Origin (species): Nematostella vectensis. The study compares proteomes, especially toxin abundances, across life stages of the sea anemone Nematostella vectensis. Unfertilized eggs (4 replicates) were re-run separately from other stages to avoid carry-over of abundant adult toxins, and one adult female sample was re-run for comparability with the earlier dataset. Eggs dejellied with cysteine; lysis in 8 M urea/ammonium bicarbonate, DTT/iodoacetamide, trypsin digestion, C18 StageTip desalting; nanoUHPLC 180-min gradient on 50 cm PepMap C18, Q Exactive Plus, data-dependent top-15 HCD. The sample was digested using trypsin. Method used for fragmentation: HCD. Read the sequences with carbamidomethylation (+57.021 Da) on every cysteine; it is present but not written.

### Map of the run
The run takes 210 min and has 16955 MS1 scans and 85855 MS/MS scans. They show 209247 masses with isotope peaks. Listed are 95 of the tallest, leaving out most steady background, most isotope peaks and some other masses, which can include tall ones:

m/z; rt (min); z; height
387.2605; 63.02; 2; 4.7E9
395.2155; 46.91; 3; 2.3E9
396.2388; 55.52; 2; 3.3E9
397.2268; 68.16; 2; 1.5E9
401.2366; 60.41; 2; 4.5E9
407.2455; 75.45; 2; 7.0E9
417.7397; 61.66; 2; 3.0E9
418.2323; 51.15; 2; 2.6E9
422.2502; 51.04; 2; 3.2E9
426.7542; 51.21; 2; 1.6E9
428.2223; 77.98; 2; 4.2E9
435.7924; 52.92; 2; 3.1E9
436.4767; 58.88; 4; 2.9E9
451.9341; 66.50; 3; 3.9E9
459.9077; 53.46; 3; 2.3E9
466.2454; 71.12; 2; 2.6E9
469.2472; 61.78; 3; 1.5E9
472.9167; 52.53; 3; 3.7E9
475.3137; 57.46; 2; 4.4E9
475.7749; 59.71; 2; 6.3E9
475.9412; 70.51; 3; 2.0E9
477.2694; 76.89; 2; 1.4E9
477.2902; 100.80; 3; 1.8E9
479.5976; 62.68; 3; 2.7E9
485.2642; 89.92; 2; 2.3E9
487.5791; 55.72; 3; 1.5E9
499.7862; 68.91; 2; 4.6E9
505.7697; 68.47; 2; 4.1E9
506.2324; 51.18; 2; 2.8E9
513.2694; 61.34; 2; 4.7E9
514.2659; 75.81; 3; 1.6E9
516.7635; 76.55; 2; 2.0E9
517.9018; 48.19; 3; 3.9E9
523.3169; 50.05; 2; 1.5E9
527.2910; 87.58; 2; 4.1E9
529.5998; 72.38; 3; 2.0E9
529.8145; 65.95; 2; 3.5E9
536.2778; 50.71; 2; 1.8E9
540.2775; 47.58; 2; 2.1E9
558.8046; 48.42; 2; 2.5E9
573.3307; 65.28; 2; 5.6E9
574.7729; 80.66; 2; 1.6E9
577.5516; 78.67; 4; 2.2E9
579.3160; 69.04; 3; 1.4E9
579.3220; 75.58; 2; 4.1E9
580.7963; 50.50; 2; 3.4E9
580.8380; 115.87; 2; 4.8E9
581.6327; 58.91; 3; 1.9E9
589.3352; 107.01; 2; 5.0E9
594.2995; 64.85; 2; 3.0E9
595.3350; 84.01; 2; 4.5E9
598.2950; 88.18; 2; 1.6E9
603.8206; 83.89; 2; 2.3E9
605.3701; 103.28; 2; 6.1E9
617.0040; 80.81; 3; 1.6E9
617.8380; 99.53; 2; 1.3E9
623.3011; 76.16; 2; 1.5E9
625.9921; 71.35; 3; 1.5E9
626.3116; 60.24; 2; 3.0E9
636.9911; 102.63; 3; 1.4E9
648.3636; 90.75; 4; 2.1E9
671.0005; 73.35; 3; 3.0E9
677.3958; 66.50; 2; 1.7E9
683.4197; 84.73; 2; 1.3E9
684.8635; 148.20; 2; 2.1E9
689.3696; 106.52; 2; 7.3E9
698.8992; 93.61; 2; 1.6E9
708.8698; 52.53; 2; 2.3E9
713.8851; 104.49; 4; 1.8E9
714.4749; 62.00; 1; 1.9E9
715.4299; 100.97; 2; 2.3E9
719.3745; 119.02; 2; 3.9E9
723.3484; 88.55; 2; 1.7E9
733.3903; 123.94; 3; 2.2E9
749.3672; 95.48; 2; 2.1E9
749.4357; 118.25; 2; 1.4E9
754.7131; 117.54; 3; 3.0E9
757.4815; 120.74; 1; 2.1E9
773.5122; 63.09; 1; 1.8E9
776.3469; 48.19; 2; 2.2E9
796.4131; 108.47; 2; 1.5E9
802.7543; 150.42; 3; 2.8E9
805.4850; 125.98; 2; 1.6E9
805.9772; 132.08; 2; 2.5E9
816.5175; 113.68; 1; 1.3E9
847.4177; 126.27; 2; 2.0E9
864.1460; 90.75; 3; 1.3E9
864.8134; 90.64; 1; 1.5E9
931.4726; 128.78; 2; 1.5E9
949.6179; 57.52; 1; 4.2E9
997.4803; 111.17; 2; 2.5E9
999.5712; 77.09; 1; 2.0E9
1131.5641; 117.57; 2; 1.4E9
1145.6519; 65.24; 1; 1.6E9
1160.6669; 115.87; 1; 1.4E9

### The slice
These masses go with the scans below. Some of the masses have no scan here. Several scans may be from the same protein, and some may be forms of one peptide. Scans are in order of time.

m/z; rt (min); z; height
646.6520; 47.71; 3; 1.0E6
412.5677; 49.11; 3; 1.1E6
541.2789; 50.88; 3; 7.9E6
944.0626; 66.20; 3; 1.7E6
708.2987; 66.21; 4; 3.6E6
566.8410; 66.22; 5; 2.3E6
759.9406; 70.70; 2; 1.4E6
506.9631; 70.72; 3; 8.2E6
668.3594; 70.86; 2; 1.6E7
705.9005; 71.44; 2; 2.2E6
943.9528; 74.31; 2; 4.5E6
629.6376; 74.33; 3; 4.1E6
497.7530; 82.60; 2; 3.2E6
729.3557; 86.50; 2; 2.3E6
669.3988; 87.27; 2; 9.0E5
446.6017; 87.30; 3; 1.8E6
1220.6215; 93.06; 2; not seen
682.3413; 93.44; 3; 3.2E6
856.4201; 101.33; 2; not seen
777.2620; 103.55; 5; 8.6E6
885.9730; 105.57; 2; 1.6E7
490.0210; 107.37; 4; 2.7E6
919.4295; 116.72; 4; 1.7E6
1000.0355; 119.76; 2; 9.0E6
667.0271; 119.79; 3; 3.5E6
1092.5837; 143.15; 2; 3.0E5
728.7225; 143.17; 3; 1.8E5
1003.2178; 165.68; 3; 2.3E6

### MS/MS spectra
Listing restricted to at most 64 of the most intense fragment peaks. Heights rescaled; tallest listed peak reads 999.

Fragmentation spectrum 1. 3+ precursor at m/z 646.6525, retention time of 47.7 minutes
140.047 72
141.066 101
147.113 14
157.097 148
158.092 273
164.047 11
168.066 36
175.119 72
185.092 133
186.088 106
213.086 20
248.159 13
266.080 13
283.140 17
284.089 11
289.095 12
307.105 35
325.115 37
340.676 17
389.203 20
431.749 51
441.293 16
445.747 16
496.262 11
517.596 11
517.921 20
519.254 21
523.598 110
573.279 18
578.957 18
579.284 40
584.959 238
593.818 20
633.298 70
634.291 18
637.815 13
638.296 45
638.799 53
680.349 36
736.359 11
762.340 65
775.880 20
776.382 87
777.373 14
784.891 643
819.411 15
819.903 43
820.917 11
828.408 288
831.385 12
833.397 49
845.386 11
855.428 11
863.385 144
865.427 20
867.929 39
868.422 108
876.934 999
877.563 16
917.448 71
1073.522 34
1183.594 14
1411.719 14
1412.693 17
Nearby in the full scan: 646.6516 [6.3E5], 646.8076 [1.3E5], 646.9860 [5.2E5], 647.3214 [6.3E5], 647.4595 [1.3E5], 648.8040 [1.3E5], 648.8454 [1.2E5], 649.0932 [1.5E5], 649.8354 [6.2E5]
Leading candidate: NAPSPNRQPLTENNTER (0.99)
From: PH domain-containing protein (NEMVEDRAFT_v1g240155, A7RRG1)
Explained peaks:
y1: 175.119
y4: 519.254
y5: 633.298
y6: 762.340
y7: 863.385
y9: 1073.522
y12^2: 736.359
y13^2: 784.891
y14^2: 828.408
y15^2: 876.934
y15^3: 584.959
b2: 186.088
b3: 283.140
b8: 865.427
y13-18^2: 775.880
y13-17^2: 776.382
y14-18^2: 819.411
y15-18^2: 867.929
y15-17^2: 868.422
a2: 158.092
int(PS-28): 157.097
int(PS): 185.092
int(PNRQ): 496.262
int(PSPNRQ): 680.349

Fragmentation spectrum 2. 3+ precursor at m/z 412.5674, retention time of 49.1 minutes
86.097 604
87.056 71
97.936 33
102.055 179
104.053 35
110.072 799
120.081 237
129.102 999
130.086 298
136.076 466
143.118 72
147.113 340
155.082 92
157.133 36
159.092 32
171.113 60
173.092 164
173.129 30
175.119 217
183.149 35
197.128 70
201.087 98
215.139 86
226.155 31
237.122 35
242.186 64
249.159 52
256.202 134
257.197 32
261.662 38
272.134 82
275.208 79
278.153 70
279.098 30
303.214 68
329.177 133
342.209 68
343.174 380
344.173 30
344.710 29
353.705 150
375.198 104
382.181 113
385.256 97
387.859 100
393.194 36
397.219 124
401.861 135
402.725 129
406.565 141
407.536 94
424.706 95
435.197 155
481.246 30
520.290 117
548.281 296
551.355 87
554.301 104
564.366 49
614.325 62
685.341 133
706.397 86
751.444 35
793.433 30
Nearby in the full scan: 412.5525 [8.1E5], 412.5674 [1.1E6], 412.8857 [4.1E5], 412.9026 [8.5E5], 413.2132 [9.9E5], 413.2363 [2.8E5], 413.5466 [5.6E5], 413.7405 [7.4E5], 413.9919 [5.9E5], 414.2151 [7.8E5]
Leading candidate: RDYLHYIKK (0.99)
From: Small ribosomal subunit protein uS17 (NEMVEDRAFT_v1g239074, A7RL80)
Explained peaks:
y1: 147.113
y2: 275.208
y4: 551.355
y5^2: 344.710
b2: 272.134
b3: 435.197
b4: 548.281
b5: 685.341
b5^2: 343.174
b6^2: 424.706
b7^2: 481.246
y1-18: 129.102
y1-17: 130.086
y2-18: 257.197
a4: 520.290
p-18^3: 406.565
int(IK): 242.186
int(DY): 279.098
imm. L/I: 86.097
imm. H: 110.072
imm. Y: 136.076

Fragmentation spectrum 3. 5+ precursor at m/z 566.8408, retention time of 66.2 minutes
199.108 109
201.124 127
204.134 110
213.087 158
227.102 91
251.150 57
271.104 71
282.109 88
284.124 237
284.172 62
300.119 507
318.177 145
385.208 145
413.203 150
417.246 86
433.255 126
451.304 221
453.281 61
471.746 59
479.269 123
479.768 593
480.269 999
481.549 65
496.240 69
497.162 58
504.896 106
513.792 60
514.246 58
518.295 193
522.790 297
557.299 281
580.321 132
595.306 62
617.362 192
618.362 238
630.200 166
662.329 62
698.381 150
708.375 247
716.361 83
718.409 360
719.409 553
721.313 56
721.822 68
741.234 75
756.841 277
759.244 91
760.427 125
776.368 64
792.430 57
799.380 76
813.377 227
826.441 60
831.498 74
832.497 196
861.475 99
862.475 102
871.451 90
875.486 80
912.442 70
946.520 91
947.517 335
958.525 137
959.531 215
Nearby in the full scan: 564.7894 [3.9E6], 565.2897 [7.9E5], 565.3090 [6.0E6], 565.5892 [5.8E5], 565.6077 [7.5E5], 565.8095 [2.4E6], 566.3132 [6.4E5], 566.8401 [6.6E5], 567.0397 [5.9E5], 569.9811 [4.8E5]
Leading candidate: DGNHSLFHNPHANALPEGYEDEDDH (0.90)
From: Cytochrome c oxidase polypeptide VIa (NEMVEDRAFT_v1g236477, A7RMA3)
Explained peaks:
y2: 271.104
y5: 630.200
y6: 759.244
b14^2: 756.841
b14^3: 504.896
b15^2: 813.377
y4-18: 497.162
y6-18: 741.234
Another precursor seems to contribute: RYIFQYQSDVIHK (3+), giving y2 284.172, b3 433.255, b4 580.321, y6 698.381, y7 826.441, b6 871.451

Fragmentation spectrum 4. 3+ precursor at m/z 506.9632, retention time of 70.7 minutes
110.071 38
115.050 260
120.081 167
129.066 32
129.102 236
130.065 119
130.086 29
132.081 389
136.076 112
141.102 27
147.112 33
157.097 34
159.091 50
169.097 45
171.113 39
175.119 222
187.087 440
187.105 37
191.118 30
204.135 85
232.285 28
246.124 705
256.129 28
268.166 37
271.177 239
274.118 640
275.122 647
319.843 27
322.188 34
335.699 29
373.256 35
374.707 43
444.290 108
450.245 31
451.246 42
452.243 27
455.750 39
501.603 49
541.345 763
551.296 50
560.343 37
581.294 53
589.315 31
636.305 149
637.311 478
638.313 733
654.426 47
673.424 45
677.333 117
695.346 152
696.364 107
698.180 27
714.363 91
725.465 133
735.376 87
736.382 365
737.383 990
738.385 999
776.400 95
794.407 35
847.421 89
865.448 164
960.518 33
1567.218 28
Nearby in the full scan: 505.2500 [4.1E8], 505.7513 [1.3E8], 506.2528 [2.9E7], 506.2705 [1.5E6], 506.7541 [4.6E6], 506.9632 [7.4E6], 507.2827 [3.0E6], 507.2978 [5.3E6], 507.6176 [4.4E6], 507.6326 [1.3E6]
Leading candidate: VGHASVGSVALPAVVR (0.99)
From: Talin (NEMVEDRAFT_v1g159935, A7RL15)
Explained peaks:
y1: 175.119
y3: 373.256
y4: 444.290
y5: 541.345
y5^2: 271.177
y6: 654.426
y7: 725.465
b2: 157.097
b6: 551.296
b8: 695.346
b9: 794.407
b10: 865.448
b8-18: 677.333
b9-18: 776.400
b11-18: 960.518
a2: 129.102
int(PAV): 268.166
imm. H: 110.071

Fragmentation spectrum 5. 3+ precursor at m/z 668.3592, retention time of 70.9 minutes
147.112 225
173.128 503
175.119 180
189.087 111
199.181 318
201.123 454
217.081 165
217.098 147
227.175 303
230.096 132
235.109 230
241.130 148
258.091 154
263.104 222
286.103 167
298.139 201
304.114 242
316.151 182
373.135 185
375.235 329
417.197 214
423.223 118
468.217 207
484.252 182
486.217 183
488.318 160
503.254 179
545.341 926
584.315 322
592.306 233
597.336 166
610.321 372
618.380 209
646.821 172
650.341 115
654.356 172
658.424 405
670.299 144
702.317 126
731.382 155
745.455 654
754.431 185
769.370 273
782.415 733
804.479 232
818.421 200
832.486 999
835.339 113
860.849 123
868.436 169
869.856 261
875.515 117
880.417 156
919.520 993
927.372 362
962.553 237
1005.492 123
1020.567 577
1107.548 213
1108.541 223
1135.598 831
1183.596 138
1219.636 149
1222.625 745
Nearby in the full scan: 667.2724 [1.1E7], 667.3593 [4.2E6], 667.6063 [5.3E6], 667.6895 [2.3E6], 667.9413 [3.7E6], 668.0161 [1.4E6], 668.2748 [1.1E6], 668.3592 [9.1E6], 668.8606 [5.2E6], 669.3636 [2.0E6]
Leading candidate: TRPEIGQPCSASVTLSGIK as its M+2 isotope (0.90)
From: PH domain-containing protein (NEMVEDRAFT_v1g240155, A7RRG1)
Explained peaks:
y1: 147.112
y6: 618.380
y8: 804.479
y9: 875.515
y10: 962.553
y12: 1219.636
y12^2: 610.321
b4: 484.252
b5: 597.336
b6: 654.356
b7: 782.415
b2-17: 241.130

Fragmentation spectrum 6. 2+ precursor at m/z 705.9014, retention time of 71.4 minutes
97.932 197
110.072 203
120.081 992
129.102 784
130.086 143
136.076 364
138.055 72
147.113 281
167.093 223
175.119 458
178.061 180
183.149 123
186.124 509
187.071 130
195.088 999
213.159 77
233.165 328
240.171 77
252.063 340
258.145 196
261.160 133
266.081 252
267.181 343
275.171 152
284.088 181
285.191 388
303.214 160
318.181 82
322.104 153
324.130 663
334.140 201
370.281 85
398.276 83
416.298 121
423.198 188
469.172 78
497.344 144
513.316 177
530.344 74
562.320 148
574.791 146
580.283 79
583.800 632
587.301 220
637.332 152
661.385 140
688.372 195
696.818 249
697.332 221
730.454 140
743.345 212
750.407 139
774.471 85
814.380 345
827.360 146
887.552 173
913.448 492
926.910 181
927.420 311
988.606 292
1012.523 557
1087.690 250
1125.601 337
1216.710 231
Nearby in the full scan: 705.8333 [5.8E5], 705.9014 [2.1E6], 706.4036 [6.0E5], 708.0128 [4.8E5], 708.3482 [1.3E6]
Leading candidate: GHEVTLLVSSIQK (0.99)
From: Glucuronosyltransferase (NEMVEDRAFT_v1g122091, A7SKW9)
Explained peaks:
y1: 147.113
y2: 275.171
y5: 562.320
y6: 661.385
y7: 774.471
y8: 887.552
y9: 988.606
y11: 1216.710
b2: 195.088
b3: 324.130
b4: 423.198
b6: 637.332
b7: 750.407
y1-18: 129.102
y1-17: 130.086
y2-17: 258.145
a2: 167.093
imm. H: 110.072

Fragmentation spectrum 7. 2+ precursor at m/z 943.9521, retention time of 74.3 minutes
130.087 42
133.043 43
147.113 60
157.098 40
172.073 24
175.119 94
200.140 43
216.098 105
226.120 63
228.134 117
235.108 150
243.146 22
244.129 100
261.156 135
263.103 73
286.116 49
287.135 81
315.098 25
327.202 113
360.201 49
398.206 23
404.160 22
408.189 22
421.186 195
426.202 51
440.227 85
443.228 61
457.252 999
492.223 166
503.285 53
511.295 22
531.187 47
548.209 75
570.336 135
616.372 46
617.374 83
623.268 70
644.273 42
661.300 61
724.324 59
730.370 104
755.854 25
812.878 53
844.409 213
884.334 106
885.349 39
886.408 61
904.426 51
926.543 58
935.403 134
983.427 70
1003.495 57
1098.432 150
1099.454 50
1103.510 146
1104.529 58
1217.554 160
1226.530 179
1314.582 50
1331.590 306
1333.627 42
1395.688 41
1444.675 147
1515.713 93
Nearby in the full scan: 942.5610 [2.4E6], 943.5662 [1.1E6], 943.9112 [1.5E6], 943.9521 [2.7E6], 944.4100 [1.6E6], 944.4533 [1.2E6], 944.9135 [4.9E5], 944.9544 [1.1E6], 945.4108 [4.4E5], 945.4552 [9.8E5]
Leading candidate: GVSQALNNCVNCLPGQR (0.99)
From: Talin (NEMVEDRAFT_v1g159935, A7RL15)
Explained peaks:
y1: 175.119
y3: 360.201
y4: 457.252
y5: 570.336
y6: 730.370
y7: 844.409
y9: 1103.510
y10: 1217.554
y11: 1331.590
y12: 1444.675
y13: 1515.713
b2: 157.098
b3: 244.129
b5: 443.228
y4-17: 440.227
y11-17: 1314.582
b3-18: 226.120
b5-17: 426.202
int(LN-28): 200.140
int(SQ): 216.098
int(LN): 228.134
int(SQA): 287.135
imm. C(cam): 133.043

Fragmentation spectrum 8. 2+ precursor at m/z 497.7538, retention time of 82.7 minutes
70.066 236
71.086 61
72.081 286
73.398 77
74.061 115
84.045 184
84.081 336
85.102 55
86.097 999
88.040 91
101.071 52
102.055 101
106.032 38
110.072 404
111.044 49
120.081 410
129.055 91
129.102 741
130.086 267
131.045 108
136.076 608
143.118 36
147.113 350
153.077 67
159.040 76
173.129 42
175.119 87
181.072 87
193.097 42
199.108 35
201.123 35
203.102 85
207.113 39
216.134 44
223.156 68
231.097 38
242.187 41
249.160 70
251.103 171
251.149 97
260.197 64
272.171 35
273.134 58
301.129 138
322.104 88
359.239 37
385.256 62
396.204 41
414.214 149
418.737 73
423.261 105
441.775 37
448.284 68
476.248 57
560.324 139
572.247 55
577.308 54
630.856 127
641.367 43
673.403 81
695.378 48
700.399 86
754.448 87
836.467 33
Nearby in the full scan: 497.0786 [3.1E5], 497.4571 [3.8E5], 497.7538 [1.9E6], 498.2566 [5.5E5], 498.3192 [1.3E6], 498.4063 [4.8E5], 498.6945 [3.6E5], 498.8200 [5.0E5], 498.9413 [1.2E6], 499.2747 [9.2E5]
Leading candidate: (+43.01)-DYLHYIK (0.85)
From: Small ribosomal subunit protein uS17 (NEMVEDRAFT_v1g239074, A7RL80)
Explained peaks:
y1: 147.113
y2: 260.197
y3: 423.261
y4: 560.324
y5: 673.403
y6: 836.467
y6^2: 418.737
b1: 159.040
b2: 322.104
b4: 572.247
y1-18: 129.102
y1-17: 130.086
y2-18: 242.187
a1: 131.045
int(LH-28): 223.156
int(LH): 251.149
int(HY-28): 273.134
int(HY): 301.129
int(YLH): 414.214
imm. K-17: 84.081
imm. L/I: 86.097
imm. D: 88.040
imm. H: 110.072
imm. Y: 136.076

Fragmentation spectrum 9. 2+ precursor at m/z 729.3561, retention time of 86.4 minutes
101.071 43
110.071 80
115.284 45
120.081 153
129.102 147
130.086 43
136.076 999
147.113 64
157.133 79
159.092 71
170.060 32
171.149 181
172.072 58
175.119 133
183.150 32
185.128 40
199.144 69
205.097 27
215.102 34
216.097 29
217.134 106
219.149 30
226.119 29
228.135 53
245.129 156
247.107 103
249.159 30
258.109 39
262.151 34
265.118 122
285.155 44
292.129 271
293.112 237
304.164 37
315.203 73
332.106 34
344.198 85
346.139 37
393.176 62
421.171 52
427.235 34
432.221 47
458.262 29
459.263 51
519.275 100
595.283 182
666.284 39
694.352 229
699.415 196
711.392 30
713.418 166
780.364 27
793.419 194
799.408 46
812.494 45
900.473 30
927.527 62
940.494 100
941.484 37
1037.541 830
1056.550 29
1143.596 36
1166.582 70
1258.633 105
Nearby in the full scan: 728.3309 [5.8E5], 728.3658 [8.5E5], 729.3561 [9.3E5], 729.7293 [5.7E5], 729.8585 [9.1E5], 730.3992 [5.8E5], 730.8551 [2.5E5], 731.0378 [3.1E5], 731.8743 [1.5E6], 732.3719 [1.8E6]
Leading candidate: GAYEPFVVYQER (0.99)
From: Talin (NEMVEDRAFT_v1g159935, A7RL15)
Explained peaks:
y1: 175.119
y2: 304.164
y3: 432.221
y4: 595.283
y5: 694.352
y6: 793.419
y7: 940.494
y8: 1037.541
y8^2: 519.275
y9: 1166.582
b3: 292.129
b4: 421.171
a2: 101.071
a4: 393.176
int(VV-28): 171.149
int(VV): 199.144
int(PF-28): 217.134
int(PF): 245.129
int(QE): 258.109
int(YE-28): 265.118
int(YE): 293.112
int(PFV): 344.198
imm. F: 120.081
imm. Y: 136.076

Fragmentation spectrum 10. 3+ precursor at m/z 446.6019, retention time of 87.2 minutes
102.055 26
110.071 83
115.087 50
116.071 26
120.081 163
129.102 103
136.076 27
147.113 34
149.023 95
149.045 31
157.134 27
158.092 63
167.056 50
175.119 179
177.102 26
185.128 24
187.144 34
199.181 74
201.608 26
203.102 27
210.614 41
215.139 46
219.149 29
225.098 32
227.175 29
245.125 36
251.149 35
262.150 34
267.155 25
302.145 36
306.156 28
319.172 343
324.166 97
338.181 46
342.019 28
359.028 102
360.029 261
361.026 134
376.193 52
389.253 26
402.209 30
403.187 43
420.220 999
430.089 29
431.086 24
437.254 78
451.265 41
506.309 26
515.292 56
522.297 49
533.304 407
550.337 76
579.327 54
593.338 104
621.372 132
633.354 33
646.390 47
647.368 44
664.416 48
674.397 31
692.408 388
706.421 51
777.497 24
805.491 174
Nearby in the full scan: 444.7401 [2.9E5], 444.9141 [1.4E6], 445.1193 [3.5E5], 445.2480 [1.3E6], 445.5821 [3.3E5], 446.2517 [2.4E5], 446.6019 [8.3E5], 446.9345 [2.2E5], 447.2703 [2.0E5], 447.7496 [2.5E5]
Leading candidate: VSHLLAALITGSR (0.99)
From: Talin (NEMVEDRAFT_v1g159935, A7RL15)
Explained peaks:
y1: 175.119
y2: 262.150
y3: 319.172
y4: 420.220
y4^2: 210.614
y5: 533.304
y5^2: 267.155
y6: 646.390
b3: 324.166
b4: 437.254
b5: 550.337
b6: 621.372
b7: 692.408
b8: 805.491
y1-17: 158.092
y2-17: 245.125
y3-17: 302.145
y4-18: 402.209
y4-18^2: 201.608
y5-18: 515.292
b3-18: 306.156
b7-18: 674.397
a7: 664.416
a8: 777.497
int(LA-28): 157.134
int(LA): 185.128
int(IT-28): 187.144
int(LL-28): 199.181
int(IT): 215.139
int(SH): 225.098
int(LL): 227.175
int(HL): 251.149
int(SHL): 338.181
int(SHLL): 451.265
imm. H: 110.071

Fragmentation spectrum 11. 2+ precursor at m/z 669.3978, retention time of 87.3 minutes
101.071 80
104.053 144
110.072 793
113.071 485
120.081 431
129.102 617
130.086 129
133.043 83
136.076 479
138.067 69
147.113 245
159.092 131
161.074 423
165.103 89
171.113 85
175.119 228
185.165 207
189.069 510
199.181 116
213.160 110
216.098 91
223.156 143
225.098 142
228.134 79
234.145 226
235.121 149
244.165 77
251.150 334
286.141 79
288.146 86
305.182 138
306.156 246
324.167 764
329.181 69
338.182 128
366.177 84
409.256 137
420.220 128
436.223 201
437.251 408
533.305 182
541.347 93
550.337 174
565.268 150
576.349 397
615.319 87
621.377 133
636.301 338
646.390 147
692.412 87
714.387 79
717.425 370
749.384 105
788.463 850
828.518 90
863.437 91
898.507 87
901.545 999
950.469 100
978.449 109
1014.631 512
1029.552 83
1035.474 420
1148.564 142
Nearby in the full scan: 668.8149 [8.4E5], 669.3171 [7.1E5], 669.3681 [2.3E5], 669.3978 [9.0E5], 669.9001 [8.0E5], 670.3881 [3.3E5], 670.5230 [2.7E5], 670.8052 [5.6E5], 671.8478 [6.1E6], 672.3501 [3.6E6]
The same neutral mass as scan 10, in a different charge state and at about the same time. Recurring here: scan 10's b4, b5, b6, b7, y1, y4, y5 and y6.
Leading candidate: VSHLLAALITGSR (0.99)
From: Talin (NEMVEDRAFT_v1g159935, A7RL15)
Explained peaks:
y1: 175.119
y4: 420.220
y5: 533.305
y6: 646.390
y7: 717.425
y8: 788.463
y9: 901.545
y10: 1014.631
y11^2: 576.349
b3: 324.167
b4: 437.251
b5: 550.337
b6: 621.377
b7: 692.412
b3-18: 306.156
a4: 409.256
int(HL-28): 223.156
int(SH): 225.098
int(HL): 251.150
int(SHL): 338.182
imm. H: 110.072
Another precursor seems to contribute: GMLGDNLAEMASK (2+), giving y1 147.113, b2 189.069, y2 234.145, y3 305.182, y4 436.223, y5 565.268, y6 636.301, y7 749.384, y10 1035.474, y11 1148.564

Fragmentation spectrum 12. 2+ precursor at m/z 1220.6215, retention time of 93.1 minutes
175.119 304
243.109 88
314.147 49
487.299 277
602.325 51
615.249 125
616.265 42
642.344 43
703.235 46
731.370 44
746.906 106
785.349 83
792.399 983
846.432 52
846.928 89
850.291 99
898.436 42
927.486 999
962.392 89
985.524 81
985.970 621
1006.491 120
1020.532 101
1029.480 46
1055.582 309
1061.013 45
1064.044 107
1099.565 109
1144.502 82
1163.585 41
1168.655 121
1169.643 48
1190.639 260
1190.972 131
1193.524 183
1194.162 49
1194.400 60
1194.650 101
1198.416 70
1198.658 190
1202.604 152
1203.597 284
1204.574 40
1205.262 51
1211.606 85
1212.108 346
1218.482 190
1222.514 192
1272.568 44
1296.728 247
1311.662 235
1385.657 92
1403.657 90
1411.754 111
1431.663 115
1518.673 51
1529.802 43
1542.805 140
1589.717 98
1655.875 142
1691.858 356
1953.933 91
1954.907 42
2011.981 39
Leading candidate: NQASQQQLMDQLKPVEDQIAR (0.99)
From: Talin (NEMVEDRAFT_v1g159935, A7RL15)
Explained peaks:
y1: 175.119
y4: 487.299
y5: 602.325
y6: 731.370
y8: 927.486
y9: 1055.582
y10: 1168.655
y11: 1296.728
y12: 1411.754
y13: 1542.805
y14: 1655.875
y17^2: 1020.532
y18^2: 1064.044
y19^2: 1099.565
y20^2: 1163.585
b2: 243.109
b3: 314.147
b7: 785.349
b8: 898.436
b9: 1029.480
b10: 1144.502
b11: 1272.568
b12: 1385.657
b17: 1953.933
b15-18: 1691.858
b15-18^2: 846.432
b15-17^2: 846.928
p-18^2: 1211.606
p-17^2: 1212.108

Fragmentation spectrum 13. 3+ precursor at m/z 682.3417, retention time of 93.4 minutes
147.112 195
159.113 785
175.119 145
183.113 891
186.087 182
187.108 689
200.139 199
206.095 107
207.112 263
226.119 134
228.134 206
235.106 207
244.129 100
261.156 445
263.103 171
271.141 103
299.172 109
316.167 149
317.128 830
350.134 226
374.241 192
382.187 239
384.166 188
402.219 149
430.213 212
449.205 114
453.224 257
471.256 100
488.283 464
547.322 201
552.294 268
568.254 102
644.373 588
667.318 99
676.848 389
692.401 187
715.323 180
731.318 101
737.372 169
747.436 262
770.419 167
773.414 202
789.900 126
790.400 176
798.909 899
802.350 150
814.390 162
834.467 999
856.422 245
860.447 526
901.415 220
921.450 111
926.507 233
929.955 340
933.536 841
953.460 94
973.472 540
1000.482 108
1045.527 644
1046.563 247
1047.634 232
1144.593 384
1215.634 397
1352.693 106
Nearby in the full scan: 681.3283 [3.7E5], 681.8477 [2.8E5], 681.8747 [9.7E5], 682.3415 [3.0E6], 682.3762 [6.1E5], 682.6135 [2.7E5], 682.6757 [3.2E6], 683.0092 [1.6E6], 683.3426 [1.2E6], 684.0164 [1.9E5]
Leading candidate: VSFDPFHAVGQSEGVNLNK (0.99)
From: Uncharacterized protein (NEMVEDRAFT_v1g239742, A7RPB9)
Explained peaks:
y1: 147.112
y2: 261.156
y3: 374.241
y4: 488.283
y6: 644.373
y7: 773.414
y8: 860.447
y10: 1045.527
y11: 1144.593
y12: 1215.634
y13: 1352.693
y13^2: 676.848
y15^2: 798.909
y16^2: 856.422
y17^2: 929.955
y18^2: 973.472
b2: 187.108
b4: 449.205
b8: 901.415
b9: 1000.482
y2-17: 244.129
y4-17: 471.256
y15-18^2: 789.900
y15-17^2: 790.400
y17-17^2: 921.450
b3-18: 316.167
a2: 159.113
int(GQ): 186.087
int(NL-28): 200.139
int(SF-28): 207.112
int(NL): 228.134
int(SF): 235.106
int(FD): 263.103
int(GVN): 271.141
int(SFD): 350.134
int(PFH): 382.187
int(PFHA): 453.224
int(PFHAV): 552.294

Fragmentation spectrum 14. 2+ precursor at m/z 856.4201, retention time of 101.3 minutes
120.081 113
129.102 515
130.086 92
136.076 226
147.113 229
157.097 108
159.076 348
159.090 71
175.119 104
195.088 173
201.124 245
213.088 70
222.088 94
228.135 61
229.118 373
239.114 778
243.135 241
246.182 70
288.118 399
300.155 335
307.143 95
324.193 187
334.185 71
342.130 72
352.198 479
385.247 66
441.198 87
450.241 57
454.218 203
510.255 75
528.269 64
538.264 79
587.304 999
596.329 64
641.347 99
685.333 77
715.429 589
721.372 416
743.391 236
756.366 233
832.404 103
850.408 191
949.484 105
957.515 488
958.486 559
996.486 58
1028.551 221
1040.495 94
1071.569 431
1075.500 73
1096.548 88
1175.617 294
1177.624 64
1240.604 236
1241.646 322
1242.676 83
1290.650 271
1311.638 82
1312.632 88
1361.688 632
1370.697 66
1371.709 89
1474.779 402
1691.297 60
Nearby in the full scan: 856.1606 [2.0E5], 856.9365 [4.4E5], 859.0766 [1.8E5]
Leading candidate: SAELAGSFVEPAVFCK (0.99)
From: Dynein assembly factor 5, axonemal (NEMVEDRAFT_v1g98098, A7RYN5)
Explained peaks:
y1: 147.113
y2: 307.143
y6: 721.372
y7: 850.408
y8: 949.484
y9: 1096.548
y11: 1240.604
y12: 1311.638
b2: 159.076
b3: 288.118
y1-18: 129.102
y1-17: 130.086
y7-18: 832.404
imm. F: 120.081
y12 M+1: 1312.632
Another precursor seems to contribute: EVLEGIISQGVPDEVK (2+), giving b2 229.118, y2 246.182, b5 528.269, y5 587.304, b6 641.347, y7 743.391, y9 958.486, y10 1071.569

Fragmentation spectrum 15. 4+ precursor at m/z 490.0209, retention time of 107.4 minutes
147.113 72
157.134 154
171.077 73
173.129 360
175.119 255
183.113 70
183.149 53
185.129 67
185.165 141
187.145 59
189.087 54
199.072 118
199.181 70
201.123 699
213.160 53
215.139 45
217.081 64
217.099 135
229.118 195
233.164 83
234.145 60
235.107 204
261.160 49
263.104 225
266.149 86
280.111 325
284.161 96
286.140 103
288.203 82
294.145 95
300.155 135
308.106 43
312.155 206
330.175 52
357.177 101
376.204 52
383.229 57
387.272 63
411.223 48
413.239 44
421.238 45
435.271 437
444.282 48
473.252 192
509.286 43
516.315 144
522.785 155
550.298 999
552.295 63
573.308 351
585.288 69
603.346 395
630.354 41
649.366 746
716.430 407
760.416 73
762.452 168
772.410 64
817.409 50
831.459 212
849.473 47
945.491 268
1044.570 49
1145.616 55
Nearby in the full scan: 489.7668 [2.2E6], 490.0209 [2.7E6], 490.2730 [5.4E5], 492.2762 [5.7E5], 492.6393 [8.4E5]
Leading candidate: DIALGDLITVGQCRPLSK as its M+1 isotope (0.99)
From: Small ribosomal subunit protein uS17 (NEMVEDRAFT_v1g239074, A7RL80)
Explained peaks:
y1: 147.113
y2: 234.145
y4: 444.282
y6: 760.416
y8: 945.491
y8^2: 473.252
y9: 1044.570
y9^2: 522.785
y10: 1145.616
y10^2: 573.308
y14^2: 772.410
b2: 229.118
b3: 300.155
b4: 413.239
b6: 585.288
a2: 201.123
int(LGD): 286.140
int(ALGD): 357.177

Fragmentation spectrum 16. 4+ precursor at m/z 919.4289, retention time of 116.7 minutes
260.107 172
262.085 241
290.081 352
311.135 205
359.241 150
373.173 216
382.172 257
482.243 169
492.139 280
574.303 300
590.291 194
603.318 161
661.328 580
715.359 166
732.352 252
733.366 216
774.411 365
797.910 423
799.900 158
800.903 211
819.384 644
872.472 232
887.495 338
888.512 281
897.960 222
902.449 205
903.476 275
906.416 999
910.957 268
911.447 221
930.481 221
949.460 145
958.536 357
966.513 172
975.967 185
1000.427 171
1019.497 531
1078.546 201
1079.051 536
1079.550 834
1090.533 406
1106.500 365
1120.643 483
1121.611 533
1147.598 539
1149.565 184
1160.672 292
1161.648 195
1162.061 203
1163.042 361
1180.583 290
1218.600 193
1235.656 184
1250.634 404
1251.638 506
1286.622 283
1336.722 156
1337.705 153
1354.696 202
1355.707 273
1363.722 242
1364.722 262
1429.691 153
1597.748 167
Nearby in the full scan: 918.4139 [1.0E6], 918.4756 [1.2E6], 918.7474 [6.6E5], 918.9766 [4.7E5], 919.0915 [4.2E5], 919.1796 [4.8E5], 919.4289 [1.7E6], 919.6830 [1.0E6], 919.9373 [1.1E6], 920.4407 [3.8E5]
Leading candidate: VISIGDVSGAHKGNESQDACDAIMQALSSEEDIAR as its M+1 isotope (0.80) / VISIGDVSGAHKGN(+0.98)ESQDACDAIMQALSSEEDIAR (0.05)
A deamidated peptide is hard to tell from a heavier isotope of the unmodified one.
From: PH domain-containing protein (NEMVEDRAFT_v1g240155, A7RRG1)
Explained peaks under the best match:
y3: 359.241
y6: 732.352
y7: 819.384
y8: 906.416
y9: 1019.497
y10: 1090.533
y11: 1218.600
b22^2: 1106.500
b23^2: 1163.042
b12-17^2: 574.303
int(SIGD): 373.173

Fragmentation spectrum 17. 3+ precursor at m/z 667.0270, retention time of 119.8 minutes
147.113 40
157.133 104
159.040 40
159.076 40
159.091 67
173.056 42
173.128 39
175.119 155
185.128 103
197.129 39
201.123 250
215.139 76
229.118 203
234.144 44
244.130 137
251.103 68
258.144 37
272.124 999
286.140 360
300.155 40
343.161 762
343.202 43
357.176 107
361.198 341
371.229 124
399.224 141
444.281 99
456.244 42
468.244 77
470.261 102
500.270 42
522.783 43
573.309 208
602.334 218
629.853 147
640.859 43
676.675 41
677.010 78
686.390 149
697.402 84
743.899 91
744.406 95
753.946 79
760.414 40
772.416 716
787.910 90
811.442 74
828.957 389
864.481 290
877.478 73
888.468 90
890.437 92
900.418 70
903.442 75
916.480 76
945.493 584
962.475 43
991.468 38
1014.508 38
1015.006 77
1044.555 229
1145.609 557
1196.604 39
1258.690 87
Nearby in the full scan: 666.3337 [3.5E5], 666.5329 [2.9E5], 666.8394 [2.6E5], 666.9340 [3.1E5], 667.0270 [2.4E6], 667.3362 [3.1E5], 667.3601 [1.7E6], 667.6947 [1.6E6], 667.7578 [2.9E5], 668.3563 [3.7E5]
Leading candidate: (+43.01)-DIALGDLITVGQCRPLSK (0.85)
From: Small ribosomal subunit protein uS17 (NEMVEDRAFT_v1g239074, A7RL80)
Explained peaks:
y1: 147.113
y2: 234.144
y4: 444.281
y6: 760.414
y7: 888.468
y8: 945.493
y9: 1044.555
y9^2: 522.783
y10: 1145.609
y10^2: 573.309
y11: 1258.690
y11^2: 629.853
y12^2: 686.390
y13^2: 743.899
y14^2: 772.416
y15^2: 828.957
y16^2: 864.481
b1: 159.040
b2: 272.124
b3: 343.161
b4: 456.244
a2: 244.130
int(IA-28): 157.133
int(GD): 173.056
int(TV-28): 173.128
int(IA): 185.128
int(IT-18): 197.129
int(TV): 201.123
int(IT): 215.139
int(DL): 229.118
int(TVG): 258.144
int(LGD): 286.140
int(ALGD): 357.176
int(ITVG): 371.229
int(LGDL): 399.224
y13^2 M+1: 744.406

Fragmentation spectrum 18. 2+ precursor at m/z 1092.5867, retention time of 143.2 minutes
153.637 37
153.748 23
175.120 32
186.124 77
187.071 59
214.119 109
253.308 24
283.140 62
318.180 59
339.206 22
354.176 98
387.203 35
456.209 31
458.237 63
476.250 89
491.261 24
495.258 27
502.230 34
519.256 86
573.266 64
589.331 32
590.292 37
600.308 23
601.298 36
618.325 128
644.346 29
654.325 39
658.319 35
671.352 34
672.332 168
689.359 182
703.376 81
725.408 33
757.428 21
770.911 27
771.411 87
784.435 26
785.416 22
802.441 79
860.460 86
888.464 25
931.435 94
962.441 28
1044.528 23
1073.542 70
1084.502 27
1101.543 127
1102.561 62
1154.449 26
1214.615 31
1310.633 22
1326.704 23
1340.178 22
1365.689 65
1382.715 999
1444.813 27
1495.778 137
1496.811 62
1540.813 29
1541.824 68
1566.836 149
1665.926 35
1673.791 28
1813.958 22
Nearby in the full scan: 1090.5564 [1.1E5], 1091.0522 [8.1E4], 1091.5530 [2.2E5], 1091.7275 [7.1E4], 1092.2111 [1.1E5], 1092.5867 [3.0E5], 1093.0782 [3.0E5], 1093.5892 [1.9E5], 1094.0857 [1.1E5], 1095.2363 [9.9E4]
Leading candidate: NVSAFVAIPAIGICIYNAYK (0.90)
From: Cytochrome c oxidase polypeptide VIa (NEMVEDRAFT_v1g236477, A7RMA3)
Explained peaks:
y4: 495.258
y5: 658.319
y6: 771.411
y7: 931.435
y8: 1044.528
y9: 1101.543
y10: 1214.615
y12: 1382.715
y13: 1495.778
y14: 1566.836
y15: 1665.926
b2: 214.119
b5: 519.256
b6: 618.325
b7: 689.359
b8: 802.441
y9-17: 1084.502
y12-17: 1365.689
b3-18: 283.140
b4-18: 354.176
b5-17: 502.230
b6-18: 600.308
b6-17: 601.298
b7-18: 671.352
b7-17: 672.332
b8-18: 784.435
b8-17: 785.416
a2: 186.124
a5: 491.261
int(AFV): 318.180
int(PAIG): 339.206
int(ICI): 387.203

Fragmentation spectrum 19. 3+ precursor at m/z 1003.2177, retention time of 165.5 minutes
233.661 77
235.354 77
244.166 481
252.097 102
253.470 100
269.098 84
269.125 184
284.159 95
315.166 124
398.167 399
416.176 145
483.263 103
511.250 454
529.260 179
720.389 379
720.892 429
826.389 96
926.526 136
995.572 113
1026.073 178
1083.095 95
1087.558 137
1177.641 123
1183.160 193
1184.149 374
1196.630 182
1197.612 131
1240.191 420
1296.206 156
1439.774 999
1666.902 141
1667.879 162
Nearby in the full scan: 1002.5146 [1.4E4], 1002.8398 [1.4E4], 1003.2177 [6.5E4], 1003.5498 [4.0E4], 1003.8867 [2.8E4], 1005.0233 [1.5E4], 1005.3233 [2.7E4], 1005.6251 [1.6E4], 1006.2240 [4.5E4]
Leading candidate: unassigned
A peptide near this m/z would explain some peaks: EGTQLINSILASLNLPAAIEDLSGDKVPK (3+), giving y2 244.166, b4 416.176, b5 529.260, y10 1087.558, y14 1439.774, y16 1666.902

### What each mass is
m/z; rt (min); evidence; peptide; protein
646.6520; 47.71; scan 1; NAPSPNRQPLTENNTER; PH domain-containing protein (A7RRG1)
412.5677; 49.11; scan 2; RDYLHYIKK; Small ribosomal subunit protein uS17 (A7RL80)
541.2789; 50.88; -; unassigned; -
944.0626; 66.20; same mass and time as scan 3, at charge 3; DGNHSLFHNPHANALPEGYEDEDDH; Cytochrome c oxidase polypeptide VIa (A7RMA3)
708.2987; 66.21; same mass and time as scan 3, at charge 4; DGNHSLFHNPHANALPEGYEDEDDH; Cytochrome c oxidase polypeptide VIa (A7RMA3)
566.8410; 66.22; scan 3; DGNHSLFHNPHANALPEGYEDEDDH; Cytochrome c oxidase polypeptide VIa (A7RMA3)
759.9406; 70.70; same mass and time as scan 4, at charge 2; VGHASVGSVALPAVVR; Talin (A7RL15)
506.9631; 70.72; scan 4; VGHASVGSVALPAVVR; Talin (A7RL15)
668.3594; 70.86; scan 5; TRPEIGQPCSASVTLSGIK as its M+2 isotope; PH domain-containing protein (A7RRG1)
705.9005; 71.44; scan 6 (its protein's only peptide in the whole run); GHEVTLLVSSIQK; Glucuronosyltransferase (A7SKW9) (rests on one peptide)
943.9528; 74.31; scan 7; GVSQALNNCVNCLPGQR; Talin (A7RL15)
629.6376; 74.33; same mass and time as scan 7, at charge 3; GVSQALNNCVNCLPGQR; Talin (A7RL15)
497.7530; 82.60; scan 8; (+43.01)-DYLHYIK; Small ribosomal subunit protein uS17 (A7RL80)
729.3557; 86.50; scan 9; GAYEPFVVYQER; Talin (A7RL15)
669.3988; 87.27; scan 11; VSHLLAALITGSR; Talin (A7RL15)
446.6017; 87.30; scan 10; VSHLLAALITGSR; Talin (A7RL15)
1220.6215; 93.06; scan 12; NQASQQQLMDQLKPVEDQIAR; Talin (A7RL15)
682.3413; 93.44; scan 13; VSFDPFHAVGQSEGVNLNK; Uncharacterized protein (A7RPB9)
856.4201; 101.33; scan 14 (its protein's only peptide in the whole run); SAELAGSFVEPAVFCK; Dynein assembly factor 5, axonemal (A7RYN5) (rests on one peptide)
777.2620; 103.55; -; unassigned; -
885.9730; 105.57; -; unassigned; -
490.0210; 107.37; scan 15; DIALGDLITVGQCRPLSK as its M+1 isotope; Small ribosomal subunit protein uS17 (A7RL80)
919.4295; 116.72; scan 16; VISIGDVSGAHKGNESQDACDAIMQALSSEEDIAR as its M+1 isotope (uncertain); PH domain-containing protein (A7RRG1)
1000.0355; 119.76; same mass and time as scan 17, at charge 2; (+43.01)-DIALGDLITVGQCRPLSK; Small ribosomal subunit protein uS17 (A7RL80)
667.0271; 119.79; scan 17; (+43.01)-DIALGDLITVGQCRPLSK; Small ribosomal subunit protein uS17 (A7RL80)
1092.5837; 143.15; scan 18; NVSAFVAIPAIGICIYNAYK; Cytochrome c oxidase polypeptide VIa (A7RMA3)
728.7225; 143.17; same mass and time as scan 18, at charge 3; NVSAFVAIPAIGICIYNAYK; Cytochrome c oxidase polypeptide VIa (A7RMA3)
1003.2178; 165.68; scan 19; unassigned; -

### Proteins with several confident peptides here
- Scans 1, 5 and 16: 3 peptides of PH domain-containing protein (NEMVEDRAFT_v1g240155, A7RRG1). These scans cover residues 34-50, 416-450 and 685-703 of its 1024 residues.
- Scans 2, 8, 15 and 17: 3 peptides of Small ribosomal subunit protein uS17 (NEMVEDRAFT_v1g239074, A7RL80). These scans cover residues 88-96 and 117-134 of its 159 residues.
- Scans 3 and 18: 2 peptides of Cytochrome c oxidase polypeptide VIa (NEMVEDRAFT_v1g236477, A7RMA3). These scans cover residues 44-63 and 93-117 of its 117 residues.
- Scans 4, 7, 9, 10, 11 and 12: 5 peptides of Talin (NEMVEDRAFT_v1g159935, A7RL15). These scans cover residues 449-464, 961-981, 1207-1223, 1864-1875 and 1980-1992 of its 2506 residues.